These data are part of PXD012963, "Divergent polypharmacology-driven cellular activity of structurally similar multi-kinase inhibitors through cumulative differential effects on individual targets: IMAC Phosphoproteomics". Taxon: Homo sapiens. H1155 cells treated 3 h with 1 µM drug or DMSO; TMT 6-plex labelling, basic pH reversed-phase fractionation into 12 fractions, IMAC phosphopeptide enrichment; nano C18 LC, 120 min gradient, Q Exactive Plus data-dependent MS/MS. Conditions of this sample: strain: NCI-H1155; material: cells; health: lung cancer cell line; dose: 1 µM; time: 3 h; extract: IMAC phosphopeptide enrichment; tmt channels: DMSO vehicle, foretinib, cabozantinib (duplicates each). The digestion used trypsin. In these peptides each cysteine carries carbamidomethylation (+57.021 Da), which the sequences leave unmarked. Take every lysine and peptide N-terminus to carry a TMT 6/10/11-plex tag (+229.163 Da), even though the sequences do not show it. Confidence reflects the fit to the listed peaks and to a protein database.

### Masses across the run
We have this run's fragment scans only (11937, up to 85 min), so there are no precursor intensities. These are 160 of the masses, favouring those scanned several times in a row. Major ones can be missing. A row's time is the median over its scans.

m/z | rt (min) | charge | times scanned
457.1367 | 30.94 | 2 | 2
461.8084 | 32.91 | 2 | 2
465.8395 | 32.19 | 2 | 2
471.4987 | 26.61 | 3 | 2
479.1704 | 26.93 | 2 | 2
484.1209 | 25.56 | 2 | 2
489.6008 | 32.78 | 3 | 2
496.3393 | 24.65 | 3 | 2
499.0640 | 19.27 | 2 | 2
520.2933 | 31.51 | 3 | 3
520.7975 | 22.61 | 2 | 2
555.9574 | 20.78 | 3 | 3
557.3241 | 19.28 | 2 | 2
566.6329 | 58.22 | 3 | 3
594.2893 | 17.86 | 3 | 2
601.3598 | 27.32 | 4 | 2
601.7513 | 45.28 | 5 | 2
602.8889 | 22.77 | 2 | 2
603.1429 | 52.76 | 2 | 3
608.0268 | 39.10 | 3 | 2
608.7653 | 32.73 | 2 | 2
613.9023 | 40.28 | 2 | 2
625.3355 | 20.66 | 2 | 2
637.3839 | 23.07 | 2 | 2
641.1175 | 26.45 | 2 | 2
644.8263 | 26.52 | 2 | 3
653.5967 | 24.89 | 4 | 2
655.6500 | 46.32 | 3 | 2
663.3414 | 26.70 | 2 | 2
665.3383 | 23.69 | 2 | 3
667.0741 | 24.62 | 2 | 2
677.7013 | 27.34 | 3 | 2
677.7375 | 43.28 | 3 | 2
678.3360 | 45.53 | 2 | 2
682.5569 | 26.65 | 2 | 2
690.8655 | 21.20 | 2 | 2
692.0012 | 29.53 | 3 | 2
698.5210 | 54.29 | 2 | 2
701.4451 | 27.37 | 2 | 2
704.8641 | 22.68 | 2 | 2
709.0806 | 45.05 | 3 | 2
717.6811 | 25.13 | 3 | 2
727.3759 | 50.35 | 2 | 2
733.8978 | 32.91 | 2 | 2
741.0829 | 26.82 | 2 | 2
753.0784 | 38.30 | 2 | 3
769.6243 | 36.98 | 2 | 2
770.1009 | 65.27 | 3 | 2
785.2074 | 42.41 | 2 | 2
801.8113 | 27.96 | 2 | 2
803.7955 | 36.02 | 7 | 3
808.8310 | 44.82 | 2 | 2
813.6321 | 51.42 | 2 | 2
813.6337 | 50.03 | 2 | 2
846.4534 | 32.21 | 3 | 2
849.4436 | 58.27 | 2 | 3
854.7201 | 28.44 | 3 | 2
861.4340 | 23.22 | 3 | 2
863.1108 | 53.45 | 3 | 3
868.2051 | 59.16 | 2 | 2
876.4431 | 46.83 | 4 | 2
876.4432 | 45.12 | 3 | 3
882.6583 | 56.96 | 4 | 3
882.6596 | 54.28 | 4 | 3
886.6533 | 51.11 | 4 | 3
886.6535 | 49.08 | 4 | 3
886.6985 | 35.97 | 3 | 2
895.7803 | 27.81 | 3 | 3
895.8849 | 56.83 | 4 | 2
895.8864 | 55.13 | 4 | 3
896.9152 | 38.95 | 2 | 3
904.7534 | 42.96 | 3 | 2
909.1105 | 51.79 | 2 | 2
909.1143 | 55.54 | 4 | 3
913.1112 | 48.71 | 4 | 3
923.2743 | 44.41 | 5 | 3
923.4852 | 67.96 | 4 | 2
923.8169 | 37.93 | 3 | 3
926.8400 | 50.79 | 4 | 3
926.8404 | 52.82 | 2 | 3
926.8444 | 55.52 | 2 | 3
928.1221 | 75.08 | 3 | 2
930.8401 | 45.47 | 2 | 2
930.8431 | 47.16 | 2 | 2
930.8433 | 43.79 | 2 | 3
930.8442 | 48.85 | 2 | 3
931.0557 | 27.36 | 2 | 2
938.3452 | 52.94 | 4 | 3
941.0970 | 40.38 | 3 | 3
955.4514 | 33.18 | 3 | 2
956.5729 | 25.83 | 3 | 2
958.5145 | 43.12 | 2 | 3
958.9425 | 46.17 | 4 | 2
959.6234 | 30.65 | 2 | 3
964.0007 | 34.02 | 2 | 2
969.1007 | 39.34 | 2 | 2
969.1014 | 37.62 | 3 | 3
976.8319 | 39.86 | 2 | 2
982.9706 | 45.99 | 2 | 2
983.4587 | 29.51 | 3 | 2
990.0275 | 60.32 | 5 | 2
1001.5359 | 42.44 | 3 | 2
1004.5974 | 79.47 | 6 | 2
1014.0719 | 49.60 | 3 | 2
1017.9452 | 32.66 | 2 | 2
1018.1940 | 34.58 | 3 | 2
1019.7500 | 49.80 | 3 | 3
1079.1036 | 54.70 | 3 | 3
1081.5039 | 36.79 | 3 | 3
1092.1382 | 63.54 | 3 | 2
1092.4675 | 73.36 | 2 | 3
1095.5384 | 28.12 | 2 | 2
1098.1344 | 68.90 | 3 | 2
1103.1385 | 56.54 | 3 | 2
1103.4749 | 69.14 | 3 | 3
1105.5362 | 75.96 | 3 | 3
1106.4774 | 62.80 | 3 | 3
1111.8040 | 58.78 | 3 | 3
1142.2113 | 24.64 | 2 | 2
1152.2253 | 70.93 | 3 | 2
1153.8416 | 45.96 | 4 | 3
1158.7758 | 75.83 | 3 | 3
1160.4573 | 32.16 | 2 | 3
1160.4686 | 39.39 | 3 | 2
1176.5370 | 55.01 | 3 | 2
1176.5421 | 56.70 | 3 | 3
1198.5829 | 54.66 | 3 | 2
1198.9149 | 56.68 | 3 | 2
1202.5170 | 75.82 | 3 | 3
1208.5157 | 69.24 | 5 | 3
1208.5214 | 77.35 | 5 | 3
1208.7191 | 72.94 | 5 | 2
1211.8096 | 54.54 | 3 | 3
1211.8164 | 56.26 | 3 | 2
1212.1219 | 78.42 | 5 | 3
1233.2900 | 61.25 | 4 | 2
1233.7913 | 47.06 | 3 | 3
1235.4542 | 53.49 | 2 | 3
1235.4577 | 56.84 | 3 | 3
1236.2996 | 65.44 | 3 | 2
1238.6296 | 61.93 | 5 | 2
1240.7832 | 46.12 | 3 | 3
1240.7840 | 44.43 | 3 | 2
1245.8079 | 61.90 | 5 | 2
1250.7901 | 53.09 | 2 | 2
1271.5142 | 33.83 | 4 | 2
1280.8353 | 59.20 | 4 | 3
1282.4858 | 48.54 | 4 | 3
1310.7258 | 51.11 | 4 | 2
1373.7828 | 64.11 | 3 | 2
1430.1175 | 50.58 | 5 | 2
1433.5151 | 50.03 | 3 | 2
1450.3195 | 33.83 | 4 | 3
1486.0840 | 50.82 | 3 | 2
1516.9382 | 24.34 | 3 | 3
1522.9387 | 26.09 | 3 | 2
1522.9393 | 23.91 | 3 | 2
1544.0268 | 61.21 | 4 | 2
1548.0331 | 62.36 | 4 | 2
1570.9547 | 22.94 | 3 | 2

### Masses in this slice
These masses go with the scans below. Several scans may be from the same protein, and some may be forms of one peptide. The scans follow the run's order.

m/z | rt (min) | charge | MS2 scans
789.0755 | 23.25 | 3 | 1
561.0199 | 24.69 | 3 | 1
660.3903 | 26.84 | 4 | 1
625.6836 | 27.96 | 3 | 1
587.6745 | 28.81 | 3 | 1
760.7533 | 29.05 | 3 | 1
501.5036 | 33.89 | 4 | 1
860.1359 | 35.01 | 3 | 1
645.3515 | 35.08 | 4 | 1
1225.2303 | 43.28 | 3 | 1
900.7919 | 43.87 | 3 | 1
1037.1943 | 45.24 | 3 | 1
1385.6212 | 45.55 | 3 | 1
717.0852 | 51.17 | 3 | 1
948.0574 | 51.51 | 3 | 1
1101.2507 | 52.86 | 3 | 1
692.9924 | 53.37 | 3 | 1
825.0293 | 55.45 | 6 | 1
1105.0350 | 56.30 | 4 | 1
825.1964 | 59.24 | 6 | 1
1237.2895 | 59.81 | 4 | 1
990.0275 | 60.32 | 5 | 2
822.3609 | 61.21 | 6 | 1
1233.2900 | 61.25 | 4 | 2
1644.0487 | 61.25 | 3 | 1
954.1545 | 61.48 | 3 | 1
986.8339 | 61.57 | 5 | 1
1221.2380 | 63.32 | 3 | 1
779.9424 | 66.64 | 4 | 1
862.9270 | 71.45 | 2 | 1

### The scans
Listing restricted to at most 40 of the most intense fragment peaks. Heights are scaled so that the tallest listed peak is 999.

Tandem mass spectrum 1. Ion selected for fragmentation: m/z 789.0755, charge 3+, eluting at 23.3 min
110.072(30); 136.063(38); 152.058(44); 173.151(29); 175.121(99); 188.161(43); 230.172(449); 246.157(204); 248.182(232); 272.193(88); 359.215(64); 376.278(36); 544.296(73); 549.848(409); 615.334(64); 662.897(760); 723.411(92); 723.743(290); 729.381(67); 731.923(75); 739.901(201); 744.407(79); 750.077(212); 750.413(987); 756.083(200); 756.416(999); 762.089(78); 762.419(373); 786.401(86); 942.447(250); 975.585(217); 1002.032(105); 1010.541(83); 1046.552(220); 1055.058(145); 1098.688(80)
Matched peaks:
y1 175.121
cleaved tag 230.172
y2 246.157
b1 359.215
b3 544.296
y8++ 549.848
b4 615.334
y10++ 662.897
b5 729.381
p-H3PO4+++ 756.083
p-H3PO4+++ isotope 756.416
b6 786.401
b8-H3PO4 942.447
y8 1098.688
Potential peptides:
- EANANGSS(+79.97)PEPVKAVEAR picked at isotope +1	70%
- EANANGS(+79.97)SPEPVKAVEAR picked at isotope +1	25%
Protein: MAP7 domain-containing protein 1 (MAP7D1, Q3KQU3)

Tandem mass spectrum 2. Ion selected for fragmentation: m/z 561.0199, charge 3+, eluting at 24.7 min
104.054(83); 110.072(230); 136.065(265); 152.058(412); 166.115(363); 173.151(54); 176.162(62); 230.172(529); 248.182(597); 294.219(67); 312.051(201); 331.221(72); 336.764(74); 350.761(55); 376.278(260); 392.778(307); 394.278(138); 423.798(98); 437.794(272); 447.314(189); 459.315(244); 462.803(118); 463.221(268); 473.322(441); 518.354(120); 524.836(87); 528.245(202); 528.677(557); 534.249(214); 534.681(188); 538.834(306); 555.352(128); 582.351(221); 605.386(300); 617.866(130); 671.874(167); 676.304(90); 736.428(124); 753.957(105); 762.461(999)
Matched peaks:
imm(M) 104.054
cleaved tag 230.172
b1++ 294.219
b2++ 350.761
y1 376.278
b3++ 394.278
b4++ 437.794
y2 447.314
y3 518.354
b6++ 538.834
b7++ 582.351
y4 605.386
b8++ 617.866
y5 736.428
Potential peptides:
- KLSSAMSAAK	99%
Protein: Malate dehydrogenase, cytoplasmic (MDH1, P40925)

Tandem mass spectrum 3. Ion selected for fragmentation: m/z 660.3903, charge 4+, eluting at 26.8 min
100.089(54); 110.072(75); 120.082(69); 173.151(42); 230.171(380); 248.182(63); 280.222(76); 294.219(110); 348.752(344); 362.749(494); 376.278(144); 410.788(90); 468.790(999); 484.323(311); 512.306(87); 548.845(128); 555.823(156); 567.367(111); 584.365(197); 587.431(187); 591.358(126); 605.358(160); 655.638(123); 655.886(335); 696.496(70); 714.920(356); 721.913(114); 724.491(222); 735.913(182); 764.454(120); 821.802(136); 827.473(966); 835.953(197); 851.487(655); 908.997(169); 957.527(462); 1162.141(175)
Matched peaks:
imm(H) 110.072
imm(F) 120.082
cleaved tag 230.171
b1++ 294.219
b2++ 362.749
y1 376.278
y3++ 410.788
b4++ 468.790
y4++ 484.323
b5++ 512.306
y5++ 548.845
b6++ 555.823
y6++ 584.365
b1 587.431
b7++ 605.358
p-H2O++++ 655.638
p-NH3++++ 655.886
a2 696.496
y8++ 714.920
b2 724.491
b9++ 735.913
y9++ 764.454
b11++ 835.953
y11++ 851.487
y12++ 908.997
y13++ 957.527
Potential peptides:
- KHPDSSVNFAEFSKK picked at isotope +1	99%
Protein: High mobility group protein B2 (HMGB2, P26583)

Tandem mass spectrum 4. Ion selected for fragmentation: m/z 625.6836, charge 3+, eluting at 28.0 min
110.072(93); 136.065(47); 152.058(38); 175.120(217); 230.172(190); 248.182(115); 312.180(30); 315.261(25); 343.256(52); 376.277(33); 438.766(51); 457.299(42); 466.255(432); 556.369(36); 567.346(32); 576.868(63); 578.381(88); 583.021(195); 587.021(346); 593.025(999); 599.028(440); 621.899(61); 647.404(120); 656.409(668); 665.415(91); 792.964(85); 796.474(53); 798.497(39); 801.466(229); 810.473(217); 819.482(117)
Matched peaks:
imm(H) 110.072
y1 175.120
cleaved tag 230.172
y2 312.180
a1 315.261
b1 343.256
b2 457.299
y4 466.255
b3 556.369
b6++ 578.381
p-H3PO4+++ 593.025
b7++ 621.899
b8-H3PO4++ 656.409
b5 798.497
Potential peptides:
- LNVLEKSS(+79.97)PGHR	98%
Protein: Isoform 2 of Elongation factor 1-delta (EEF1D, P29692-2) (or a close relative)

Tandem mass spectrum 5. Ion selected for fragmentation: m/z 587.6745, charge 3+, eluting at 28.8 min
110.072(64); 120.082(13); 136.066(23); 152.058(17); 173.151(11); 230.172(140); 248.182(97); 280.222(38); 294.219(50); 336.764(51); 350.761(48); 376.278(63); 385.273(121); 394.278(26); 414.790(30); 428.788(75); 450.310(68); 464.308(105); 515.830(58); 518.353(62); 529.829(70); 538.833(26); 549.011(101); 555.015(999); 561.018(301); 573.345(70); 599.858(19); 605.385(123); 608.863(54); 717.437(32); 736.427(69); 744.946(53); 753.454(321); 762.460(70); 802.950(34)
Relative to scan 2, this peptide measures about 79.96 Da heavier. The peaks in common include that scan's b1++, b2++, y1, y3, y4 and y5.
Matched peaks:
cleaved tag 230.172
b1++ 294.219
b2++ 350.761
y1 376.278
b3-H3PO4++ 385.273
b4-H3PO4++ 428.788
b5-H3PO4++ 464.308
y3 518.353
b6-H3PO4++ 529.829
p-H3PO4+++ 555.015
b7-H3PO4++ 573.345
y4 605.385
b8-H3PO4++ 608.863
y5 736.427
Potential peptides:
- KLS(+79.97)SAMSAAK	60%
- KLSS(+79.97)AMSAAK	40%
Protein: Malate dehydrogenase, cytoplasmic (MDH1, P40925)

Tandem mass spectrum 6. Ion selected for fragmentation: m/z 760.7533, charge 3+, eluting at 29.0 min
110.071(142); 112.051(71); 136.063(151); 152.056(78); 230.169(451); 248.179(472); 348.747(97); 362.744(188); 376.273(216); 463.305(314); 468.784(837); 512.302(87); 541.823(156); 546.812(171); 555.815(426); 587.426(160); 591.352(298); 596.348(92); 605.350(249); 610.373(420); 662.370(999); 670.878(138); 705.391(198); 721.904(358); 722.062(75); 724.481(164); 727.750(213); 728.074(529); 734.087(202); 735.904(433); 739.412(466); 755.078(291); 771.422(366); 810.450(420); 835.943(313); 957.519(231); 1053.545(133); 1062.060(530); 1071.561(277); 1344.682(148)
Matched peaks:
imm(H) 110.071
cleaved tag 230.169
b2++ 362.744
y1 376.273
y2 463.305
b4++ 468.784
b5++ 512.302
b6-H2O++ 546.812
b6++ 555.815
b1 587.426
b7-H2O++ 596.348
b7++ 605.350
y3 610.373
b8++ 662.370
b2 724.481
b9++ 735.904
y4 739.412
p-NH3+++ 755.078
b10++ 771.422
y5 810.450
b11++ 835.943
y6 957.519
y7-H2O 1053.545
y7 1071.561
y10 1344.682
Potential peptides:
- KHPDSSVNFAEFSK	99%
Protein: High mobility group protein B2 (HMGB2, P26583)

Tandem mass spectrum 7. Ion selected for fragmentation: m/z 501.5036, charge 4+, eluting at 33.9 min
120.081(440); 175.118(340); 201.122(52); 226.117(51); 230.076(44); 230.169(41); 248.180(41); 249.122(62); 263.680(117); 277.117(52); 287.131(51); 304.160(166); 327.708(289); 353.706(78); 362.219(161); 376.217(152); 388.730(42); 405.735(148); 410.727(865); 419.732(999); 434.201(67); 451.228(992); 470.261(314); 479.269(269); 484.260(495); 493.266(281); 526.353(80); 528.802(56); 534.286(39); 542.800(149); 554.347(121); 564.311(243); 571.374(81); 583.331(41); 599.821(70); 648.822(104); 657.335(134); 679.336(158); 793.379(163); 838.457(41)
Matched peaks:
imm(F) 120.081
y1 175.118
y3++ 226.117
cleaved tag 230.169
y2-NH3 287.131
y2 304.160
y3-NH3 434.201
y3 451.228
b4-CH4SO 554.347
y4 564.311
y5 679.336
y6 793.379
Potential peptides:
- AM(+15.99)GIMNSFLNDIFER	60%
- AMGIM(+15.99)NSFLNDIFER	30%
Protein: Putative histone H2B type 2-C (H2BC20P, Q6DN03) (or a close relative)

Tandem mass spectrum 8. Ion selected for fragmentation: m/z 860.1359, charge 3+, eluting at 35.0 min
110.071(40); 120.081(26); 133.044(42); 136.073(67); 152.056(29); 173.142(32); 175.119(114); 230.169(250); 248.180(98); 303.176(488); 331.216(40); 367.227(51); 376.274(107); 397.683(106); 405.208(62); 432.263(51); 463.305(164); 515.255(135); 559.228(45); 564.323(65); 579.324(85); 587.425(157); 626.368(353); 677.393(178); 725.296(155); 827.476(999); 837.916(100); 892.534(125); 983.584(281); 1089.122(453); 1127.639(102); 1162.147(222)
Matched peaks:
y1 175.119
cleaved tag 230.169
y2 303.176
y4 515.255
b7++ 564.323
b1 587.425
y9-H3PO4++ 677.393
p-H3PO4+++ 827.476
b10++ 892.534
b12-H3PO4++ 983.584
b7 1127.639
Potential peptides:
- KPSGSPDLWKLS(+79.97)PDQR	90%
Protein: Chromosome alignment-maintaining phosphoprotein 1 (CHAMP1, Q96JM3)

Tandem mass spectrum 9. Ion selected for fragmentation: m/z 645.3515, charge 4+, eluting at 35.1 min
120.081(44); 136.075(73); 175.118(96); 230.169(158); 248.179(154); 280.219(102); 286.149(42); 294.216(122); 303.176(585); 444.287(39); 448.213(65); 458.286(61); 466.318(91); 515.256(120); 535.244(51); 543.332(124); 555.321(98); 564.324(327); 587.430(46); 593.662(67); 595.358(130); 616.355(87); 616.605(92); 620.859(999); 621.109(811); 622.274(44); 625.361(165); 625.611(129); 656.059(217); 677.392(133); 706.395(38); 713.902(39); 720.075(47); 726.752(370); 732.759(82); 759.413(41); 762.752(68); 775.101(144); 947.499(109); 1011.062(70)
The same neutral mass as scan 8, at another charge and at about the same time. Recurring here: scan 8's b1, b7++, y1, y2 and y4.
Matched peaks:
y1 175.118
cleaved tag 230.169
y2-NH3 286.149
b1++ 294.216
y2 303.176
b5++ 458.286
y4 515.256
b7-H2O++ 555.321
b7++ 564.324
b1 587.430
b10+++ 595.358
y9-H3PO4++ 677.392
b9++ 713.902
b14+++ 759.413
y15-H3PO4++ 947.499
Potential peptides:
- KPSGSPDLWKLS(+79.97)PDQR	99%
Protein: Chromosome alignment-maintaining phosphoprotein 1 (CHAMP1, Q96JM3)

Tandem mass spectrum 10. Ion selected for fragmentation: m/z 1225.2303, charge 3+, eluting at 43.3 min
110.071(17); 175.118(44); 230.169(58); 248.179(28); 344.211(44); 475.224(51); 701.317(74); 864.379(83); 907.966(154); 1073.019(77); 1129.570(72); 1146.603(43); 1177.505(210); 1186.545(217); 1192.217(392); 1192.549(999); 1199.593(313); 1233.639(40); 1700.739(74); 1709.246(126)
Matched peaks:
y1 175.118
cleaved tag 230.169
b1 344.211
y4 475.224
y6 701.317
y7 864.379
b14++ 907.966
b17++ 1073.019
b18++ 1129.570
b8 1146.603
y10 1177.505
b20-H3PO4++ 1199.593
b9 1233.639
Potential peptides:
- NLNNSNLFSPVNRDSENLAS(+79.97)PSEYPENGER picked at isotope +1	90%
Protein: Nuclear pore complex protein Nup98-Nup96 (NUP98, P52948)

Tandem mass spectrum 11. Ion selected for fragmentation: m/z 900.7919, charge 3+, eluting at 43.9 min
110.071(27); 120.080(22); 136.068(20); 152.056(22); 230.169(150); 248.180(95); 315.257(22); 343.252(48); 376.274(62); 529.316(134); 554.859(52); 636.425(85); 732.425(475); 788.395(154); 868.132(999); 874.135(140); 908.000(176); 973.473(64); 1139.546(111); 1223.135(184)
Matched peaks:
imm(F) 120.080
cleaved tag 230.169
a1 315.257
b1 343.252
y1 376.274
b3 529.316
y5++ 554.859
y3 636.425
y8++ 732.425
b6 788.395
p-H3PO4+++ 868.132
y13-H3PO4++ 908.000
b9 973.473
b11-H3PO4 1139.546
Potential peptides:
- LADSGDGAGPS(+79.97)PEEKDFLK	90%
Protein: G-patch domain and KOW motifs-containing protein (GPKOW, Q92917)

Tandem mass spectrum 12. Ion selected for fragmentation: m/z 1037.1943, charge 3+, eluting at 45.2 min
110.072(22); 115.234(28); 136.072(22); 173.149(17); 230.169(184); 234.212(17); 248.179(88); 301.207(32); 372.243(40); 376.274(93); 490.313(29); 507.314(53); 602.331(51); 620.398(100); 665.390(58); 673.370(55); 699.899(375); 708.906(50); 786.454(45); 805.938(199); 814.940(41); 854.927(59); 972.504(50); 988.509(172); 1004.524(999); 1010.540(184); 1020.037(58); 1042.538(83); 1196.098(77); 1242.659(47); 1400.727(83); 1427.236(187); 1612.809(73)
Matched peaks:
cleaved tag 230.169
b1 301.207
b2 372.243
y1 376.274
y2 507.314
b4 602.331
y3 620.398
b9++ 665.390
b5 673.370
b10-H3PO4++ 699.899
b6 786.454
b12-H3PO4++ 805.938
b12++ 854.927
y15-H3PO4++ 1020.037
y7 1042.538
b20-H3PO4++ 1196.098
y9 1242.659
y11 1400.727
y13 1612.809
Potential peptides:
- AATEALGEKS(+79.97)PDSATVSGYDIMK picked at isotope +1	99%
Protein: Myosin phosphatase Rho-interacting protein (MPRIP, Q6WCQ1)

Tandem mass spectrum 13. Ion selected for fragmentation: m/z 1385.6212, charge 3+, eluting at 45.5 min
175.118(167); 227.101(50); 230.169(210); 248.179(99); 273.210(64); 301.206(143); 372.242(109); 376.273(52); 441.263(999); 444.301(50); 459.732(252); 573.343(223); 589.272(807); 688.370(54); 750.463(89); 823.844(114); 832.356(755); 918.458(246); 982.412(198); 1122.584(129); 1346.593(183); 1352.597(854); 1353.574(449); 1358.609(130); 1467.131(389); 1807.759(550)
Matched peaks:
y1 175.118
cleaved tag 230.169
a1 273.210
b1 301.206
b2 372.242
b3-H3PO4 441.263
y3 444.301
y7++ 459.732
y4 573.343
y10++ 589.272
y5 688.370
b6-H3PO4 750.463
y15-NH3++ 823.844
y15++ 832.356
y7 918.458
y18++ 982.412
b9-H3PO4 1122.584
y25++ 1353.574
Potential peptides:
- AAS(+79.97)PVLQEDIDIEGVQSEGQDNGAEDSGDTEDELRR picked at isotope +1	90%
Protein: DNA repair protein XRCC1 (XRCC1, P18887)

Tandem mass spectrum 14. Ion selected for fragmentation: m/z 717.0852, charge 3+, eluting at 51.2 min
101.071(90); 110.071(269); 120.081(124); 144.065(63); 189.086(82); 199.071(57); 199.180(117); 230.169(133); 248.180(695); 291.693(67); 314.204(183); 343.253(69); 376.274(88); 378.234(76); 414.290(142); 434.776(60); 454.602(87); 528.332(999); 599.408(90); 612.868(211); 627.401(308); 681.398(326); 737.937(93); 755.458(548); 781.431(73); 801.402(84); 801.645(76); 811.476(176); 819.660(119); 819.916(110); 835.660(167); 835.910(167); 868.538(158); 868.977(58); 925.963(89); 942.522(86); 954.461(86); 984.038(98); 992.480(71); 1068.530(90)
Matched peaks:
imm(Q) 101.071
imm(F) 120.081
cleaved tag 230.169
b1 343.253
y1 376.274
a4 599.408
b4 627.401
b5 755.458
b6 868.538
Potential peptides:
- LGINQINPVYVDAFK	90%
Protein: Cysteine protease ATG4A (ATG4A, Q8WYN0)

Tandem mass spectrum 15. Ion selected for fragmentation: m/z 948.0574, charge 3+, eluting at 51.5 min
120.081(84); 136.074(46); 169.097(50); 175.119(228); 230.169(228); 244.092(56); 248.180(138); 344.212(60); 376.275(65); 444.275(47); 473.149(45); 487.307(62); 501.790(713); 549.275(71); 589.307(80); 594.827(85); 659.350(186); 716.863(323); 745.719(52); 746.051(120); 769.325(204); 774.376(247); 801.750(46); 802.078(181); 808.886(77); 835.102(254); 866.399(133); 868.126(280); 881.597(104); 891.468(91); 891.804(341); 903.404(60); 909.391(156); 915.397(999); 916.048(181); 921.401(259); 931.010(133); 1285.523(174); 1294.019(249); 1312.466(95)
Matched peaks:
imm(F) 120.081
y1 175.119
cleaved tag 230.169
b1 344.212
b3++ 444.275
b4++ 501.790
b5++ 594.827
b6++ 659.350
b7++ 716.863
y6 769.325
b8++ 774.376
b9-H3PO4++ 808.886
b10-H3PO4++ 866.399
b10++ 915.397
b17-H3PO4++ 1285.523
y11-H3PO4 1312.466
Potential peptides:
- NWKDWEDDS(+79.97)DEDMSNFDR	99%
Protein: Prostaglandin E synthase 3 (PTGES3, Q15185)

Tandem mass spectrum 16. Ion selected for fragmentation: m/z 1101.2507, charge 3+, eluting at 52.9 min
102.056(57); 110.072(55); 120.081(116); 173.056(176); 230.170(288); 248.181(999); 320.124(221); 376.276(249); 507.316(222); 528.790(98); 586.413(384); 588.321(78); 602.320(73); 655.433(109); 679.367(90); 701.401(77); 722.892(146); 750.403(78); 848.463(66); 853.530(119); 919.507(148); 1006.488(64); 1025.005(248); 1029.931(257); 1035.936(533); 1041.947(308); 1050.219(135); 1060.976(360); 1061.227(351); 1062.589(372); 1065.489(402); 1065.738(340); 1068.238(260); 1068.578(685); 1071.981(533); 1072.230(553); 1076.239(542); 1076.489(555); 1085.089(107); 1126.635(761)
Matched peaks:
imm(E) 102.056
imm(H) 110.072
imm(F) 120.081
cleaved tag 230.170
y1 376.276
b7++ 528.790
y3 586.413
b3 588.321
b8++ 602.320
y4-H3PO4 655.433
b4 701.401
b10++ 722.892
b5 848.463
y6-H3PO4 853.530
b6 919.507
b16-H3PO4++ 1126.635
Potential peptides:
- QTELFAHFIQPAAQKT(+79.97)PTS(+79.97)PLK picked at isotope +1	90%
Protein: SWI/SNF-related matrix-associated actin-dependent regulator of chromatin subfamily A member 5 (SMARCA5, O60264)

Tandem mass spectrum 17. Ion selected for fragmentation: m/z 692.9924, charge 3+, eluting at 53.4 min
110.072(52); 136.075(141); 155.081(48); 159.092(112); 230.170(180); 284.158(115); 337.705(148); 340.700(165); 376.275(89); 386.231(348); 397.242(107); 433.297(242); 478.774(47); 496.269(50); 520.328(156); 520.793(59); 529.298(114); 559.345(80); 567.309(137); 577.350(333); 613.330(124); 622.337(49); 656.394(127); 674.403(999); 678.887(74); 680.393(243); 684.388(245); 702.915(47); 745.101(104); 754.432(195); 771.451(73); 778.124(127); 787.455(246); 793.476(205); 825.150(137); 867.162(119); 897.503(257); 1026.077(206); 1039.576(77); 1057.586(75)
Matched peaks: no ion series assigned
Potential peptides: unknown

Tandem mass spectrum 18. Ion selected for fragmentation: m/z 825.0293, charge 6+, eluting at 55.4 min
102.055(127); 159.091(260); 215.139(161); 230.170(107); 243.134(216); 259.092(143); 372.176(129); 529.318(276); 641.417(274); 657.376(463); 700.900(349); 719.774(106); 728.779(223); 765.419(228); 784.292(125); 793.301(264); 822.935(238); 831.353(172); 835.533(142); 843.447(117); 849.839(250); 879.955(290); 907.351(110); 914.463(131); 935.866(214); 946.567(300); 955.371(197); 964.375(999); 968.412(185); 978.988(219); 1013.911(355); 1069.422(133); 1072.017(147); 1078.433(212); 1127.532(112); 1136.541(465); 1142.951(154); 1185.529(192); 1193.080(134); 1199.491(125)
Matched peaks:
imm(E) 102.055
imm(W) 159.091
cleaved tag 230.170
internal-EEI 372.176
b3 529.318
b4 657.376
b8++ 700.900
b9++ 765.419
b10++ 822.935
y6-CH4SO 831.353
b11++ 879.955
b12-H3PO4++ 914.463
y7-CH4SO 968.412
b13-H3PO4++ 978.988
b15-H3PO4++ 1072.017
b16-H3PO4++ 1136.541
b16++ 1185.529
b17-H3PO4++ 1193.080
Potential peptides:
- EGIQWEAKEDNS(+79.97)EGEEILEEVGGDLEEEDDHHM(+15.99)EFCR picked at isotope +1	90%
Protein: Chromodomain-helicase-DNA-binding protein 4 (CHD4, Q14839)

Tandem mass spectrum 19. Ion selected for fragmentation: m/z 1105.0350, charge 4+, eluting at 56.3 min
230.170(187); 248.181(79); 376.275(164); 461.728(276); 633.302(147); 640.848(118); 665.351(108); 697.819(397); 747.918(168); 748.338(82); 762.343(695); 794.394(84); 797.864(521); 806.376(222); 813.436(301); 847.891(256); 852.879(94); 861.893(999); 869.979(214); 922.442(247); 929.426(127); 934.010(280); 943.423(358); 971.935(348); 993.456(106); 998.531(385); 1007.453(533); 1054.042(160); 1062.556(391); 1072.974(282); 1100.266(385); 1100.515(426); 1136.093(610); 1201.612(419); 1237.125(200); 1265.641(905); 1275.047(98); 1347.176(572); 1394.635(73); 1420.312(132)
Matched peaks:
cleaved tag 230.170
y1 376.275
b5++ 461.728
b8++ 633.302
y6++ 640.848
y3 665.351
b9++ 697.819
y8++ 747.918
b10++ 762.343
y4 794.394
b11++ 797.864
y9++ 813.436
b12-H2O++ 852.879
b12++ 861.893
y10++ 869.979
b5 922.442
y11++ 934.010
b13++ 943.423
b14++ 971.935
y12++ 998.531
b15++ 1007.453
y13-NH3++ 1054.042
y13++ 1062.556
b16++ 1072.974
p-NH3++++ 1100.266
p-NH3++++ isotope 1100.515
y14++ 1136.093
y15++ 1201.612
y16++ 1237.125
y17++ 1265.641
b19++ 1275.047
y18++ 1347.176
b9 1394.635
Potential peptides:
- ERYEDSQQEEAQYGAMFQEQLMTLKEECEK picked at isotope +2	99%
Protein: Nuclear mitotic apparatus protein 1 (NUMA1, Q14980)

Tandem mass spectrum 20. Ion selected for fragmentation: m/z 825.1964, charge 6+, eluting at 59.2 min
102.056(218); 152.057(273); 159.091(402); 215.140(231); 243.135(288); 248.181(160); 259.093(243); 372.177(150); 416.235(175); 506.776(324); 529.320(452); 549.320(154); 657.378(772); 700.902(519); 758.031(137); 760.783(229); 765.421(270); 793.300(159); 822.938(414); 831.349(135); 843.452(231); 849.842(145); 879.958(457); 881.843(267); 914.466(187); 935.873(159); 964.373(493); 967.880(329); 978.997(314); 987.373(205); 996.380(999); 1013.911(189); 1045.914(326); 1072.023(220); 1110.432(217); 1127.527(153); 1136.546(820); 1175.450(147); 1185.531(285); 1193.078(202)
Matched peaks:
imm(E) 102.056
imm(W) 159.091
internal-EI-CO 215.140
internal-EI 243.135
internal-EE 259.093
internal-EEI 372.177
b2 416.235
b3 529.320
b4 657.378
b8++ 700.902
y11++ 760.783
b9++ 765.421
b10++ 822.938
b5 843.452
y13-CH4SO++ 849.842
b11++ 879.958
y13++ 881.843
b12-H3PO4++ 914.466
b13-H3PO4++ 978.997
y16-H2O++ 987.373
y16++ 996.380
y17-CH4SO++ 1013.911
y17++ 1045.914
b15-H3PO4++ 1072.023
y18++ 1110.432
b16-H3PO4++ 1136.546
b16++ 1185.531
b17-H3PO4++ 1193.078
Potential peptides:
- EGIQWEAKEDNS(+79.97)EGEEILEEVGGDLEEEDDHHM(+15.99)EFCR picked at isotope +2	98%
Protein: Chromodomain-helicase-DNA-binding protein 4 (CHD4, Q14839)

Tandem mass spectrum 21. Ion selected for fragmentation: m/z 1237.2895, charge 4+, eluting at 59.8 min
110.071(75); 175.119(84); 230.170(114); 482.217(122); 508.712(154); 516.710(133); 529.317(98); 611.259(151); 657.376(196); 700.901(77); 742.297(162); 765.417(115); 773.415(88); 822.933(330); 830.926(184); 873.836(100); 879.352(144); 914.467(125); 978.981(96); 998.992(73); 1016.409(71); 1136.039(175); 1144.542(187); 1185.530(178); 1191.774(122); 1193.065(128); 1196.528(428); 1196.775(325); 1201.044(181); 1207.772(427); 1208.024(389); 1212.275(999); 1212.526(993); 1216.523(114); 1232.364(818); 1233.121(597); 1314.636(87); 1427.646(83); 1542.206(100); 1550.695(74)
Matched peaks:
imm(H) 110.071
y1 175.119
cleaved tag 230.170
y3 482.217
y7++ 516.710
b3 529.317
y4 611.259
b4 657.376
b8++ 700.901
y5 742.297
b9++ 765.417
b10++ 822.933
y6 879.352
b12-H3PO4++ 914.467
b13-H3PO4++ 978.981
b16++ 1185.530
b20++ 1427.646
Potential peptides:
- EGIQWEAKEDNS(+79.97)EGEEILEEVGGDLEEEDDH(+15.99)HMEFCR picked at isotope +2	40%
- EGIQW(+15.99)EAKEDNS(+79.97)EGEEILEEVGGDLEEEDDHHMEFCR picked at isotope +2	35%
- EGIQWEAKEDNS(+79.97)EGEEILEEVGGDLEEEDDHHM(+15.99)EFCR picked at isotope +2	10%
Protein: Chromodomain-helicase-DNA-binding protein 4 (CHD4, Q14839)

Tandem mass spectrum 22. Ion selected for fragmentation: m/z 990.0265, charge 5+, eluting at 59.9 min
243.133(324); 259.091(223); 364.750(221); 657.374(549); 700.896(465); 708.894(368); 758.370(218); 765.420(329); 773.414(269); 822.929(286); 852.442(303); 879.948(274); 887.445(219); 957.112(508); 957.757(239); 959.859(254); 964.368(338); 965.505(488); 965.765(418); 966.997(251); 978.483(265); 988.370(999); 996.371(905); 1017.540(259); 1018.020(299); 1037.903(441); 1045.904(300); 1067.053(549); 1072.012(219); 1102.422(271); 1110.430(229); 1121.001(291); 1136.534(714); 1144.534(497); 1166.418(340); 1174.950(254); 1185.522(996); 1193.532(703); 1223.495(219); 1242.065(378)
Matched peaks:
b4 657.374
b8++ 700.896
b9++ 765.420
b10++ 822.929
b11++ 879.948
y16-CH4SO++ 964.368
y16++ 996.371
y17++ 1045.904
b15-H3PO4++ 1072.012
y18++ 1110.430
b15++ 1121.001
b16-H3PO4++ 1136.534
y19++ 1174.950
b16++ 1185.522
b17++ 1242.065
Potential peptides:
- EGIQWEAKEDNS(+79.97)EGEEILEEVGGDLEEEDDHHM(+15.99)EFCR picked at isotope +2	90%
Protein: Chromodomain-helicase-DNA-binding protein 4 (CHD4, Q14839)

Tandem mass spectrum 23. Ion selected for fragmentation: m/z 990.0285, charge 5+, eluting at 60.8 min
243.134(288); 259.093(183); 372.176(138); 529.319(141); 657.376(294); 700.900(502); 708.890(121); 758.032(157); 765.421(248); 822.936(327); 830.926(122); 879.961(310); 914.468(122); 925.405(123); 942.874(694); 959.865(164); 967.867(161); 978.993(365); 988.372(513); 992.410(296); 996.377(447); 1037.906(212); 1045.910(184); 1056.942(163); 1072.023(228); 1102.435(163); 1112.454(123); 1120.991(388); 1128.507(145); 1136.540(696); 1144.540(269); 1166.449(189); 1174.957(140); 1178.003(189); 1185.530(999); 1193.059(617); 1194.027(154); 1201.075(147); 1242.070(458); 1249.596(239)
Matched peaks:
internal-EI 243.134
internal-EE 259.093
internal-EEI 372.176
b3 529.319
b4 657.376
b8++ 700.900
b9++ 765.421
b10++ 822.936
b11++ 879.961
b12-H3PO4++ 914.468
y15++ 967.867
b13-H3PO4++ 978.993
y16++ 996.377
y17++ 1045.910
b15-H3PO4++ 1072.023
b16-H3PO4++ 1136.540
y19-NH3++ 1166.449
y19++ 1174.957
b16++ 1185.530
b17++ 1242.070
Potential peptides:
- EGIQWEAKEDNS(+79.97)EGEEILEEVGGDLEEEDDHHM(+15.99)EFCR picked at isotope +2	90%
Protein: Chromodomain-helicase-DNA-binding protein 4 (CHD4, Q14839)

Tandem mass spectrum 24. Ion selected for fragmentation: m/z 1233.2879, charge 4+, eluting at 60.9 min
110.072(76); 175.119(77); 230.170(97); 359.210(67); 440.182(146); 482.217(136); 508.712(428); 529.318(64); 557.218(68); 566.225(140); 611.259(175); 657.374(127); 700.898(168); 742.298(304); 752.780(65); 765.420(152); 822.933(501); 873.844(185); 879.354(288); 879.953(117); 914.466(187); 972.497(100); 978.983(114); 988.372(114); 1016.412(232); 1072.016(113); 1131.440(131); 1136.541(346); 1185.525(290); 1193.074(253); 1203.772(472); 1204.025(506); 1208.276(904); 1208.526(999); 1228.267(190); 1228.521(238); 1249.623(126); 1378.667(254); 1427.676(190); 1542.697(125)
Matched peaks:
imm(H) 110.072
y1 175.119
cleaved tag 230.170
b1 359.210
y6++ 440.182
y3 482.217
y7++ 508.712
b3 529.318
y8-H2O++ 557.218
y8++ 566.225
y4 611.259
b4 657.374
b8++ 700.898
y5 742.298
y11++ 752.780
b9++ 765.420
b10++ 822.933
y13++ 873.844
y6 879.354
b11++ 879.953
b12-H3PO4++ 914.466
b6 972.497
b13-H3PO4++ 978.983
y16++ 988.372
y7 1016.412
b15-H3PO4++ 1072.016
y8 1131.440
b16-H3PO4++ 1136.541
b16++ 1185.525
b17-H3PO4++ 1193.074
p-NH3++++ 1228.521
b18-H3PO4++ 1249.623
b20-H3PO4++ 1378.667
Potential peptides:
- EGIQWEAKEDNS(+79.97)EGEEILEEVGGDLEEEDDHHMEFCR picked at isotope +2	99%
Protein: Chromodomain-helicase-DNA-binding protein 4 (CHD4, Q14839)

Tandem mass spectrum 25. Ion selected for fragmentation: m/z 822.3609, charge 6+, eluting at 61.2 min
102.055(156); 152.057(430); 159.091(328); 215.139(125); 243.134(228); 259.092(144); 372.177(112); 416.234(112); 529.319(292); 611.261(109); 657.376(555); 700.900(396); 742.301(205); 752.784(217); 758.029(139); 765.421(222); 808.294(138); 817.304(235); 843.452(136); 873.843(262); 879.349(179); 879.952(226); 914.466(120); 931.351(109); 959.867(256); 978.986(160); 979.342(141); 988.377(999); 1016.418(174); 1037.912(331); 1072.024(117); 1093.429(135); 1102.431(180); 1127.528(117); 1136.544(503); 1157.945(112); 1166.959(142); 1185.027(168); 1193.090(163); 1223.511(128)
Matched peaks:
imm(E) 102.055
imm(W) 159.091
internal-EI-CO 215.139
internal-EI 243.134
internal-EE 259.092
internal-EEI 372.177
b2 416.234
b3 529.319
y4 611.261
b4 657.376
b8++ 700.900
y5 742.301
y11++ 752.784
b9++ 765.421
y12-H2O++ 808.294
y12++ 817.304
b5 843.452
y13++ 873.843
y6 879.349
b11++ 879.952
b12-H3PO4++ 914.466
y14++ 931.351
y15++ 959.867
b13-H3PO4++ 978.986
y16++ 988.377
y7 1016.418
y17++ 1037.912
b15-H3PO4++ 1072.024
y18-H2O++ 1093.429
y18++ 1102.431
b16-H3PO4++ 1136.544
y19-H2O++ 1157.945
y19++ 1166.959
b17-H3PO4++ 1193.090
y20++ 1223.511
Potential peptides:
- EGIQWEAKEDNS(+79.97)EGEEILEEVGGDLEEEDDHHMEFCR picked at isotope +1	98%
Protein: Chromodomain-helicase-DNA-binding protein 4 (CHD4, Q14839)

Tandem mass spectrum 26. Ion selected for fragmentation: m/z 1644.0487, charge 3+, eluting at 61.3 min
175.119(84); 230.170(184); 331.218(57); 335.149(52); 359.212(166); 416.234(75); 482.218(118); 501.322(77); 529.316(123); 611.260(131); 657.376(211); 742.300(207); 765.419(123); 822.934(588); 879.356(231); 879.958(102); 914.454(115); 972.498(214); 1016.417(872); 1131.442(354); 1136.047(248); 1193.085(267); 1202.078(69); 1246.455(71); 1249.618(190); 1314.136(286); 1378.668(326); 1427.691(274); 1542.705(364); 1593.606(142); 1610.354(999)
Matched peaks:
y1 175.119
cleaved tag 230.170
a1 331.218
y2 335.149
b1 359.212
b2 416.234
y3 482.218
a3 501.322
b3 529.316
y4 611.260
b4 657.376
y5 742.300
b9++ 765.419
b10++ 822.934
y6 879.356
b11++ 879.958
b6 972.498
y7 1016.417
y8 1131.442
b17-H3PO4++ 1193.085
b18-H3PO4++ 1249.618
b19-H3PO4++ 1314.136
b20-H3PO4++ 1378.668
Potential peptides:
- EGIQWEAKEDNS(+79.97)EGEEILEEVGGDLEEEDDHHMEFCR picked at isotope +2	95%
Protein: Chromodomain-helicase-DNA-binding protein 4 (CHD4, Q14839)

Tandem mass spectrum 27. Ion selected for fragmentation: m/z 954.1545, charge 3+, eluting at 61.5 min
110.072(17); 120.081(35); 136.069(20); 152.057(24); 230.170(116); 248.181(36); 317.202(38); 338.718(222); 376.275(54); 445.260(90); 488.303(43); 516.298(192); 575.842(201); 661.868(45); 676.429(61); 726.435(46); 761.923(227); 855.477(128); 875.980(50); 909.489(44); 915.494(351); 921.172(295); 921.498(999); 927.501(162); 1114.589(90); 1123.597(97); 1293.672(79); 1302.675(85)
Matched peaks:
imm(F) 120.081
cleaved tag 230.170
b1 317.202
y4++ 338.718
y1 376.275
b2 445.260
a3 488.303
b3 516.298
y8++ 575.842
y10++ 661.868
y4 676.429
b5 726.435
y12++ 761.923
b6 855.477
y14++ 875.980
y19-H3PO4++ 1123.597
Potential peptides:
- SQAPLESS(+79.97)LDSLGDVFLDSGRK picked at isotope +1	65%
- SQAPLES(+79.97)SLDSLGDVFLDSGRK picked at isotope +1	35%
Protein: Nuclear mitotic apparatus protein 1 (NUMA1, Q14980)

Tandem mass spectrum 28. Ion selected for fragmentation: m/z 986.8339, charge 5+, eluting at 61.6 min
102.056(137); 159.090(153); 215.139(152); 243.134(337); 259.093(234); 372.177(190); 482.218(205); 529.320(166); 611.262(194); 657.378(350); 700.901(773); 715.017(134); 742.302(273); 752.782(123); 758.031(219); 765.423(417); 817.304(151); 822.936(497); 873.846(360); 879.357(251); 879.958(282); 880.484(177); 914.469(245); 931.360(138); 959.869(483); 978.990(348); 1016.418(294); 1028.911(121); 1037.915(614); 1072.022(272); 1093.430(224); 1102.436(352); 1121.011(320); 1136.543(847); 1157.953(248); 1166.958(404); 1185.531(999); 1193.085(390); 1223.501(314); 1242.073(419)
Matched peaks:
imm(E) 102.056
imm(W) 159.090
internal-EI-CO 215.139
internal-EI 243.134
internal-EE 259.093
internal-EEI 372.177
y3 482.218
b3 529.320
y4 611.262
b4 657.378
b8++ 700.901
y5 742.302
y11++ 752.782
b9++ 765.423
y12++ 817.304
b10++ 822.936
y13++ 873.846
y6 879.357
b11++ 879.958
b12-H3PO4++ 914.469
y14++ 931.360
y15++ 959.869
b13-H3PO4++ 978.990
y7 1016.418
y17-H2O++ 1028.911
y17++ 1037.915
b15-H3PO4++ 1072.022
y18-H2O++ 1093.430
y18++ 1102.436
b15++ 1121.011
b16-H3PO4++ 1136.543
y19-H2O++ 1157.953
y19++ 1166.958
b16++ 1185.531
b17-H3PO4++ 1193.085
y20++ 1223.501
b17++ 1242.073
Potential peptides:
- EGIQWEAKEDNS(+79.97)EGEEILEEVGGDLEEEDDHHMEFCR picked at isotope +2	99%
Protein: Chromodomain-helicase-DNA-binding protein 4 (CHD4, Q14839)

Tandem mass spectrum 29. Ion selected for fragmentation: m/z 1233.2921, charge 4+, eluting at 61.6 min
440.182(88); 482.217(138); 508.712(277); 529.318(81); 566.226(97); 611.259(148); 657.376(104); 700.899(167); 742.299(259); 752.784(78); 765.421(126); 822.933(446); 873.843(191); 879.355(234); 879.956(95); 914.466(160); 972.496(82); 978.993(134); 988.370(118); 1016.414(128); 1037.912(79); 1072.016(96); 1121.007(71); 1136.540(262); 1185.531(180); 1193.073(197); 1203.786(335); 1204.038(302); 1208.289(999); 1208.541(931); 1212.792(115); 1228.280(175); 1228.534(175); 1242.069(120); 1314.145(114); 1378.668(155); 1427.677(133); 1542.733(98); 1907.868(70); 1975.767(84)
Matched peaks:
y6++ 440.182
y3 482.217
y7++ 508.712
b3 529.318
y8++ 566.226
y4 611.259
b4 657.376
b8++ 700.899
y5 742.299
y11++ 752.784
b9++ 765.421
b10++ 822.933
y13++ 873.843
y6 879.355
b11++ 879.956
b12-H3PO4++ 914.466
b6 972.496
b13-H3PO4++ 978.993
y16++ 988.370
y7 1016.414
y17++ 1037.912
b15-H3PO4++ 1072.016
b15++ 1121.007
b16-H3PO4++ 1136.540
b16++ 1185.531
b17-H3PO4++ 1193.073
p-H3PO4++++ 1208.289
p-H3PO4++++ isotope 1208.541
p-H2O++++ 1228.280
p-NH3++++ 1228.534
b17++ 1242.069
b19-H3PO4++ 1314.145
b20-H3PO4++ 1378.668
b24-H3PO4++ 1542.733
y16 1975.767
Potential peptides:
- EGIQWEAKEDNS(+79.97)EGEEILEEVGGDLEEEDDHHMEFCR picked at isotope +2	99%
Protein: Chromodomain-helicase-DNA-binding protein 4 (CHD4, Q14839)

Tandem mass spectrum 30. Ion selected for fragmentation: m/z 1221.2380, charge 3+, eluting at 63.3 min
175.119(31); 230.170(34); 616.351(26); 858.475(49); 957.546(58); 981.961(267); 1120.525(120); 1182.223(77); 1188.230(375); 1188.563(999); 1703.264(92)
Matched peaks:
y1 175.119
cleaved tag 230.170
b4 616.351
b6 858.475
b7 957.546
y18++ 981.961
y10 1120.525
Potential peptides:
- SGLEELVLSEMNS(+79.97)PSRTQTGDSSSISSFSYR picked at isotope +1	50%
- SGLEELVLS(+79.97)EMNSPSRTQTGDSSSISSFSYR picked at isotope +1	10%
Protein: GRIP1-associated protein 1 (GRIPAP1, Q4V328), if the peptide is right

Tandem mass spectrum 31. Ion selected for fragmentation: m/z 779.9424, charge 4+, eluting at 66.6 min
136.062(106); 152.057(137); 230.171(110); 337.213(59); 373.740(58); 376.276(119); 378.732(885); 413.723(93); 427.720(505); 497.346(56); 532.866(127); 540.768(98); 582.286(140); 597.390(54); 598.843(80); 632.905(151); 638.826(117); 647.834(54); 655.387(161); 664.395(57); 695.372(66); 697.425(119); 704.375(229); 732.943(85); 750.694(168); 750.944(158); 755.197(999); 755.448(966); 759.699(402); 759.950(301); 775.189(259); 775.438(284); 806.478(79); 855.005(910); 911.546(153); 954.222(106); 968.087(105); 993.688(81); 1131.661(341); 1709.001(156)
Matched peaks:
cleaved tag 230.171
b4++ 337.213
y1 376.276
b5-H3PO4++ 378.732
b5++ 427.720
y4++ 497.346
y5++ 532.866
b7++ 540.768
b8-H2O++ 582.286
y6++ 597.390
b9-H3PO4++ 598.843
y7++ 632.905
b9-H2O++ 638.826
b9++ 647.834
b10-H3PO4++ 655.387
b10-H2O++ 695.372
y8++ 697.425
b10++ 704.375
y9++ 732.943
p-H3PO4++++ 755.197
p-H3PO4++++ isotope 755.448
p-H2O++++ 775.189
p-NH3++++ 775.438
y10++ 806.478
y11++ 855.005
y12++ 911.546
y13++ 968.087
y4 993.688
y16++ 1131.661
y11 1709.001
Potential peptides:
- SLSRT(+79.97)PETLLPFAEAEAFLKK picked at isotope +1	95%
Protein: MAP7 domain-containing protein 1 (MAP7D1, Q3KQU3)

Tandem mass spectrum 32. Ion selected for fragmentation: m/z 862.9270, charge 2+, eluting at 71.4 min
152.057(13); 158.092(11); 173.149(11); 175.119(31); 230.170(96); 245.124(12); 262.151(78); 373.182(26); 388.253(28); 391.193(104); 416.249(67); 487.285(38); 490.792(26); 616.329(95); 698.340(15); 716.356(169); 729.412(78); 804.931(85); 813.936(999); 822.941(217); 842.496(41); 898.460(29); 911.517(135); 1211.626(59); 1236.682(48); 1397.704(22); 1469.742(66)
Matched peaks:
y1-NH3 158.092
y1 175.119
cleaved tag 230.170
y2-NH3 245.124
y2 262.151
y3-H2O 373.182
a1 388.253
y3 391.193
b1 416.249
b2 487.285
b3 616.329
y6-H2O 698.340
y6 716.356
b4 729.412
p-H3PO4++ 813.936
b5 842.496
y8-H3PO4 898.460
b6-H3PO4 911.517
y11-H3PO4 1211.626
b9-H3PO4 1236.682
Potential peptides:
- WAELLS(+79.97)PLDESR	99%
Protein: Proline-rich protein 36 (PRR36, Q9H6K5)

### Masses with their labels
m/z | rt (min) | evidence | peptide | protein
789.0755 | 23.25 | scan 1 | EANANGSS(+79.97)PEPVKAVEAR picked at isotope +1 (site uncertain) | MAP7D1
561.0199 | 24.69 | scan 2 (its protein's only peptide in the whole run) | KLSSAMSAAK | MDH1 (rests on one peptide)
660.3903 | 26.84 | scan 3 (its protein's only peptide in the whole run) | KHPDSSVNFAEFSKK picked at isotope +1 | HMGB2 (rests on one peptide)
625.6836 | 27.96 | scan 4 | LNVLEKSS(+79.97)PGHR | EEF1D (or a close relative)
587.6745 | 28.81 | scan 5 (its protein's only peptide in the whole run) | KLS(+79.97)SAMSAAK (site uncertain) | MDH1 (rests on one peptide)
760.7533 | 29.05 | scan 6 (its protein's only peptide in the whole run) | KHPDSSVNFAEFSK | HMGB2 (rests on one peptide)
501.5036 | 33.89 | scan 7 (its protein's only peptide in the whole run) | AM(+15.99)GIMNSFLNDIFER (site uncertain) | H2BC20P (or a close relative) (rests on one peptide)
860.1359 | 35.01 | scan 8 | KPSGSPDLWKLS(+79.97)PDQR | CHAMP1
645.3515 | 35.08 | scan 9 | KPSGSPDLWKLS(+79.97)PDQR | CHAMP1
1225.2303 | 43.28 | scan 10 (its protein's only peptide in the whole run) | NLNNSNLFSPVNRDSENLAS(+79.97)PSEYPENGER picked at isotope +1 | NUP98 (rests on one peptide)
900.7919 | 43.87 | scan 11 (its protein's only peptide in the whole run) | LADSGDGAGPS(+79.97)PEEKDFLK | GPKOW (rests on one peptide)
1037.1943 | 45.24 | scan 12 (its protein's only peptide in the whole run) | AATEALGEKS(+79.97)PDSATVSGYDIMK picked at isotope +1 | MPRIP (rests on one peptide)
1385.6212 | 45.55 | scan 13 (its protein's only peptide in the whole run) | AAS(+79.97)PVLQEDIDIEGVQSEGQDNGAEDSGDTEDELRR picked at isotope +1 | XRCC1 (rests on one peptide)
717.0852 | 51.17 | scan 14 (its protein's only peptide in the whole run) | LGINQINPVYVDAFK | ATG4A (rests on one peptide)
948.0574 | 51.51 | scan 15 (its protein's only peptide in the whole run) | NWKDWEDDS(+79.97)DEDMSNFDR | PTGES3 (rests on one peptide)
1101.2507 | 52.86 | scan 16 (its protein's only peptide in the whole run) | QTELFAHFIQPAAQKT(+79.97)PTS(+79.97)PLK picked at isotope +1 | SMARCA5 (rests on one peptide)
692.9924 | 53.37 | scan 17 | unlabelled | -
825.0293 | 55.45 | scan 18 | EGIQWEAKEDNS(+79.97)EGEEILEEVGGDLEEEDDHHM(+15.99)EFCR picked at isotope +1 | CHD4
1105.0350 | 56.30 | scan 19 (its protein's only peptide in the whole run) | ERYEDSQQEEAQYGAMFQEQLMTLKEECEK picked at isotope +2 | NUMA1 (rests on one peptide)
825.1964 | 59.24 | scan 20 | EGIQWEAKEDNS(+79.97)EGEEILEEVGGDLEEEDDHHM(+15.99)EFCR picked at isotope +2 | CHD4
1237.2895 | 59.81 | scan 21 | EGIQWEAKEDNS(+79.97)EGEEILEEVGGDLEEEDDH(+15.99)HMEFCR picked at isotope +2 (site uncertain) | CHD4
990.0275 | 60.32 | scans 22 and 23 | EGIQWEAKEDNS(+79.97)EGEEILEEVGGDLEEEDDHHM(+15.99)EFCR picked at isotope +2 | CHD4
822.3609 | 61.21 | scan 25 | EGIQWEAKEDNS(+79.97)EGEEILEEVGGDLEEEDDHHMEFCR picked at isotope +1 | CHD4
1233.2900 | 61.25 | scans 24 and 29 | EGIQWEAKEDNS(+79.97)EGEEILEEVGGDLEEEDDHHMEFCR picked at isotope +2 | CHD4
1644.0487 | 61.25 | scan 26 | EGIQWEAKEDNS(+79.97)EGEEILEEVGGDLEEEDDHHMEFCR picked at isotope +2 | CHD4
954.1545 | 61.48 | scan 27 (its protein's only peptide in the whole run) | SQAPLESS(+79.97)LDSLGDVFLDSGRK picked at isotope +1 (site uncertain) | NUMA1 (rests on one peptide)
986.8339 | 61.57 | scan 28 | EGIQWEAKEDNS(+79.97)EGEEILEEVGGDLEEEDDHHMEFCR picked at isotope +2 | CHD4
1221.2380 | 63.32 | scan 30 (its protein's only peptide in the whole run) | SGLEELVLSEMNS(+79.97)PSRTQTGDSSSISSFSYR picked at isotope +1 (only a guess) | GRIPAP1, if the peptide is right (rests on one peptide)
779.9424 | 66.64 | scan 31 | SLSRT(+79.97)PETLLPFAEAEAFLKK picked at isotope +1 | MAP7D1
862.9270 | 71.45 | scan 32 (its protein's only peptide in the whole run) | WAELLS(+79.97)PLDESR | PRR36 (rests on one peptide)

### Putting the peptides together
- Scans 1 and 31: 2 peptides of MAP7 domain-containing protein 1 (MAP7D1, Q3KQU3). These scans cover residues 735-752 and 809-829 of its 841 residues.
- Scans 3 and 6: 2 peptides of High mobility group protein B2 (HMGB2, P26583). These scans cover residues 30-44 of its 209 residues.
- Scans 19 and 27: 2 peptides of Nuclear mitotic apparatus protein 1 (NUMA1, Q14980). These scans cover residues 815-844 and 1782-1803 of its 2115 residues.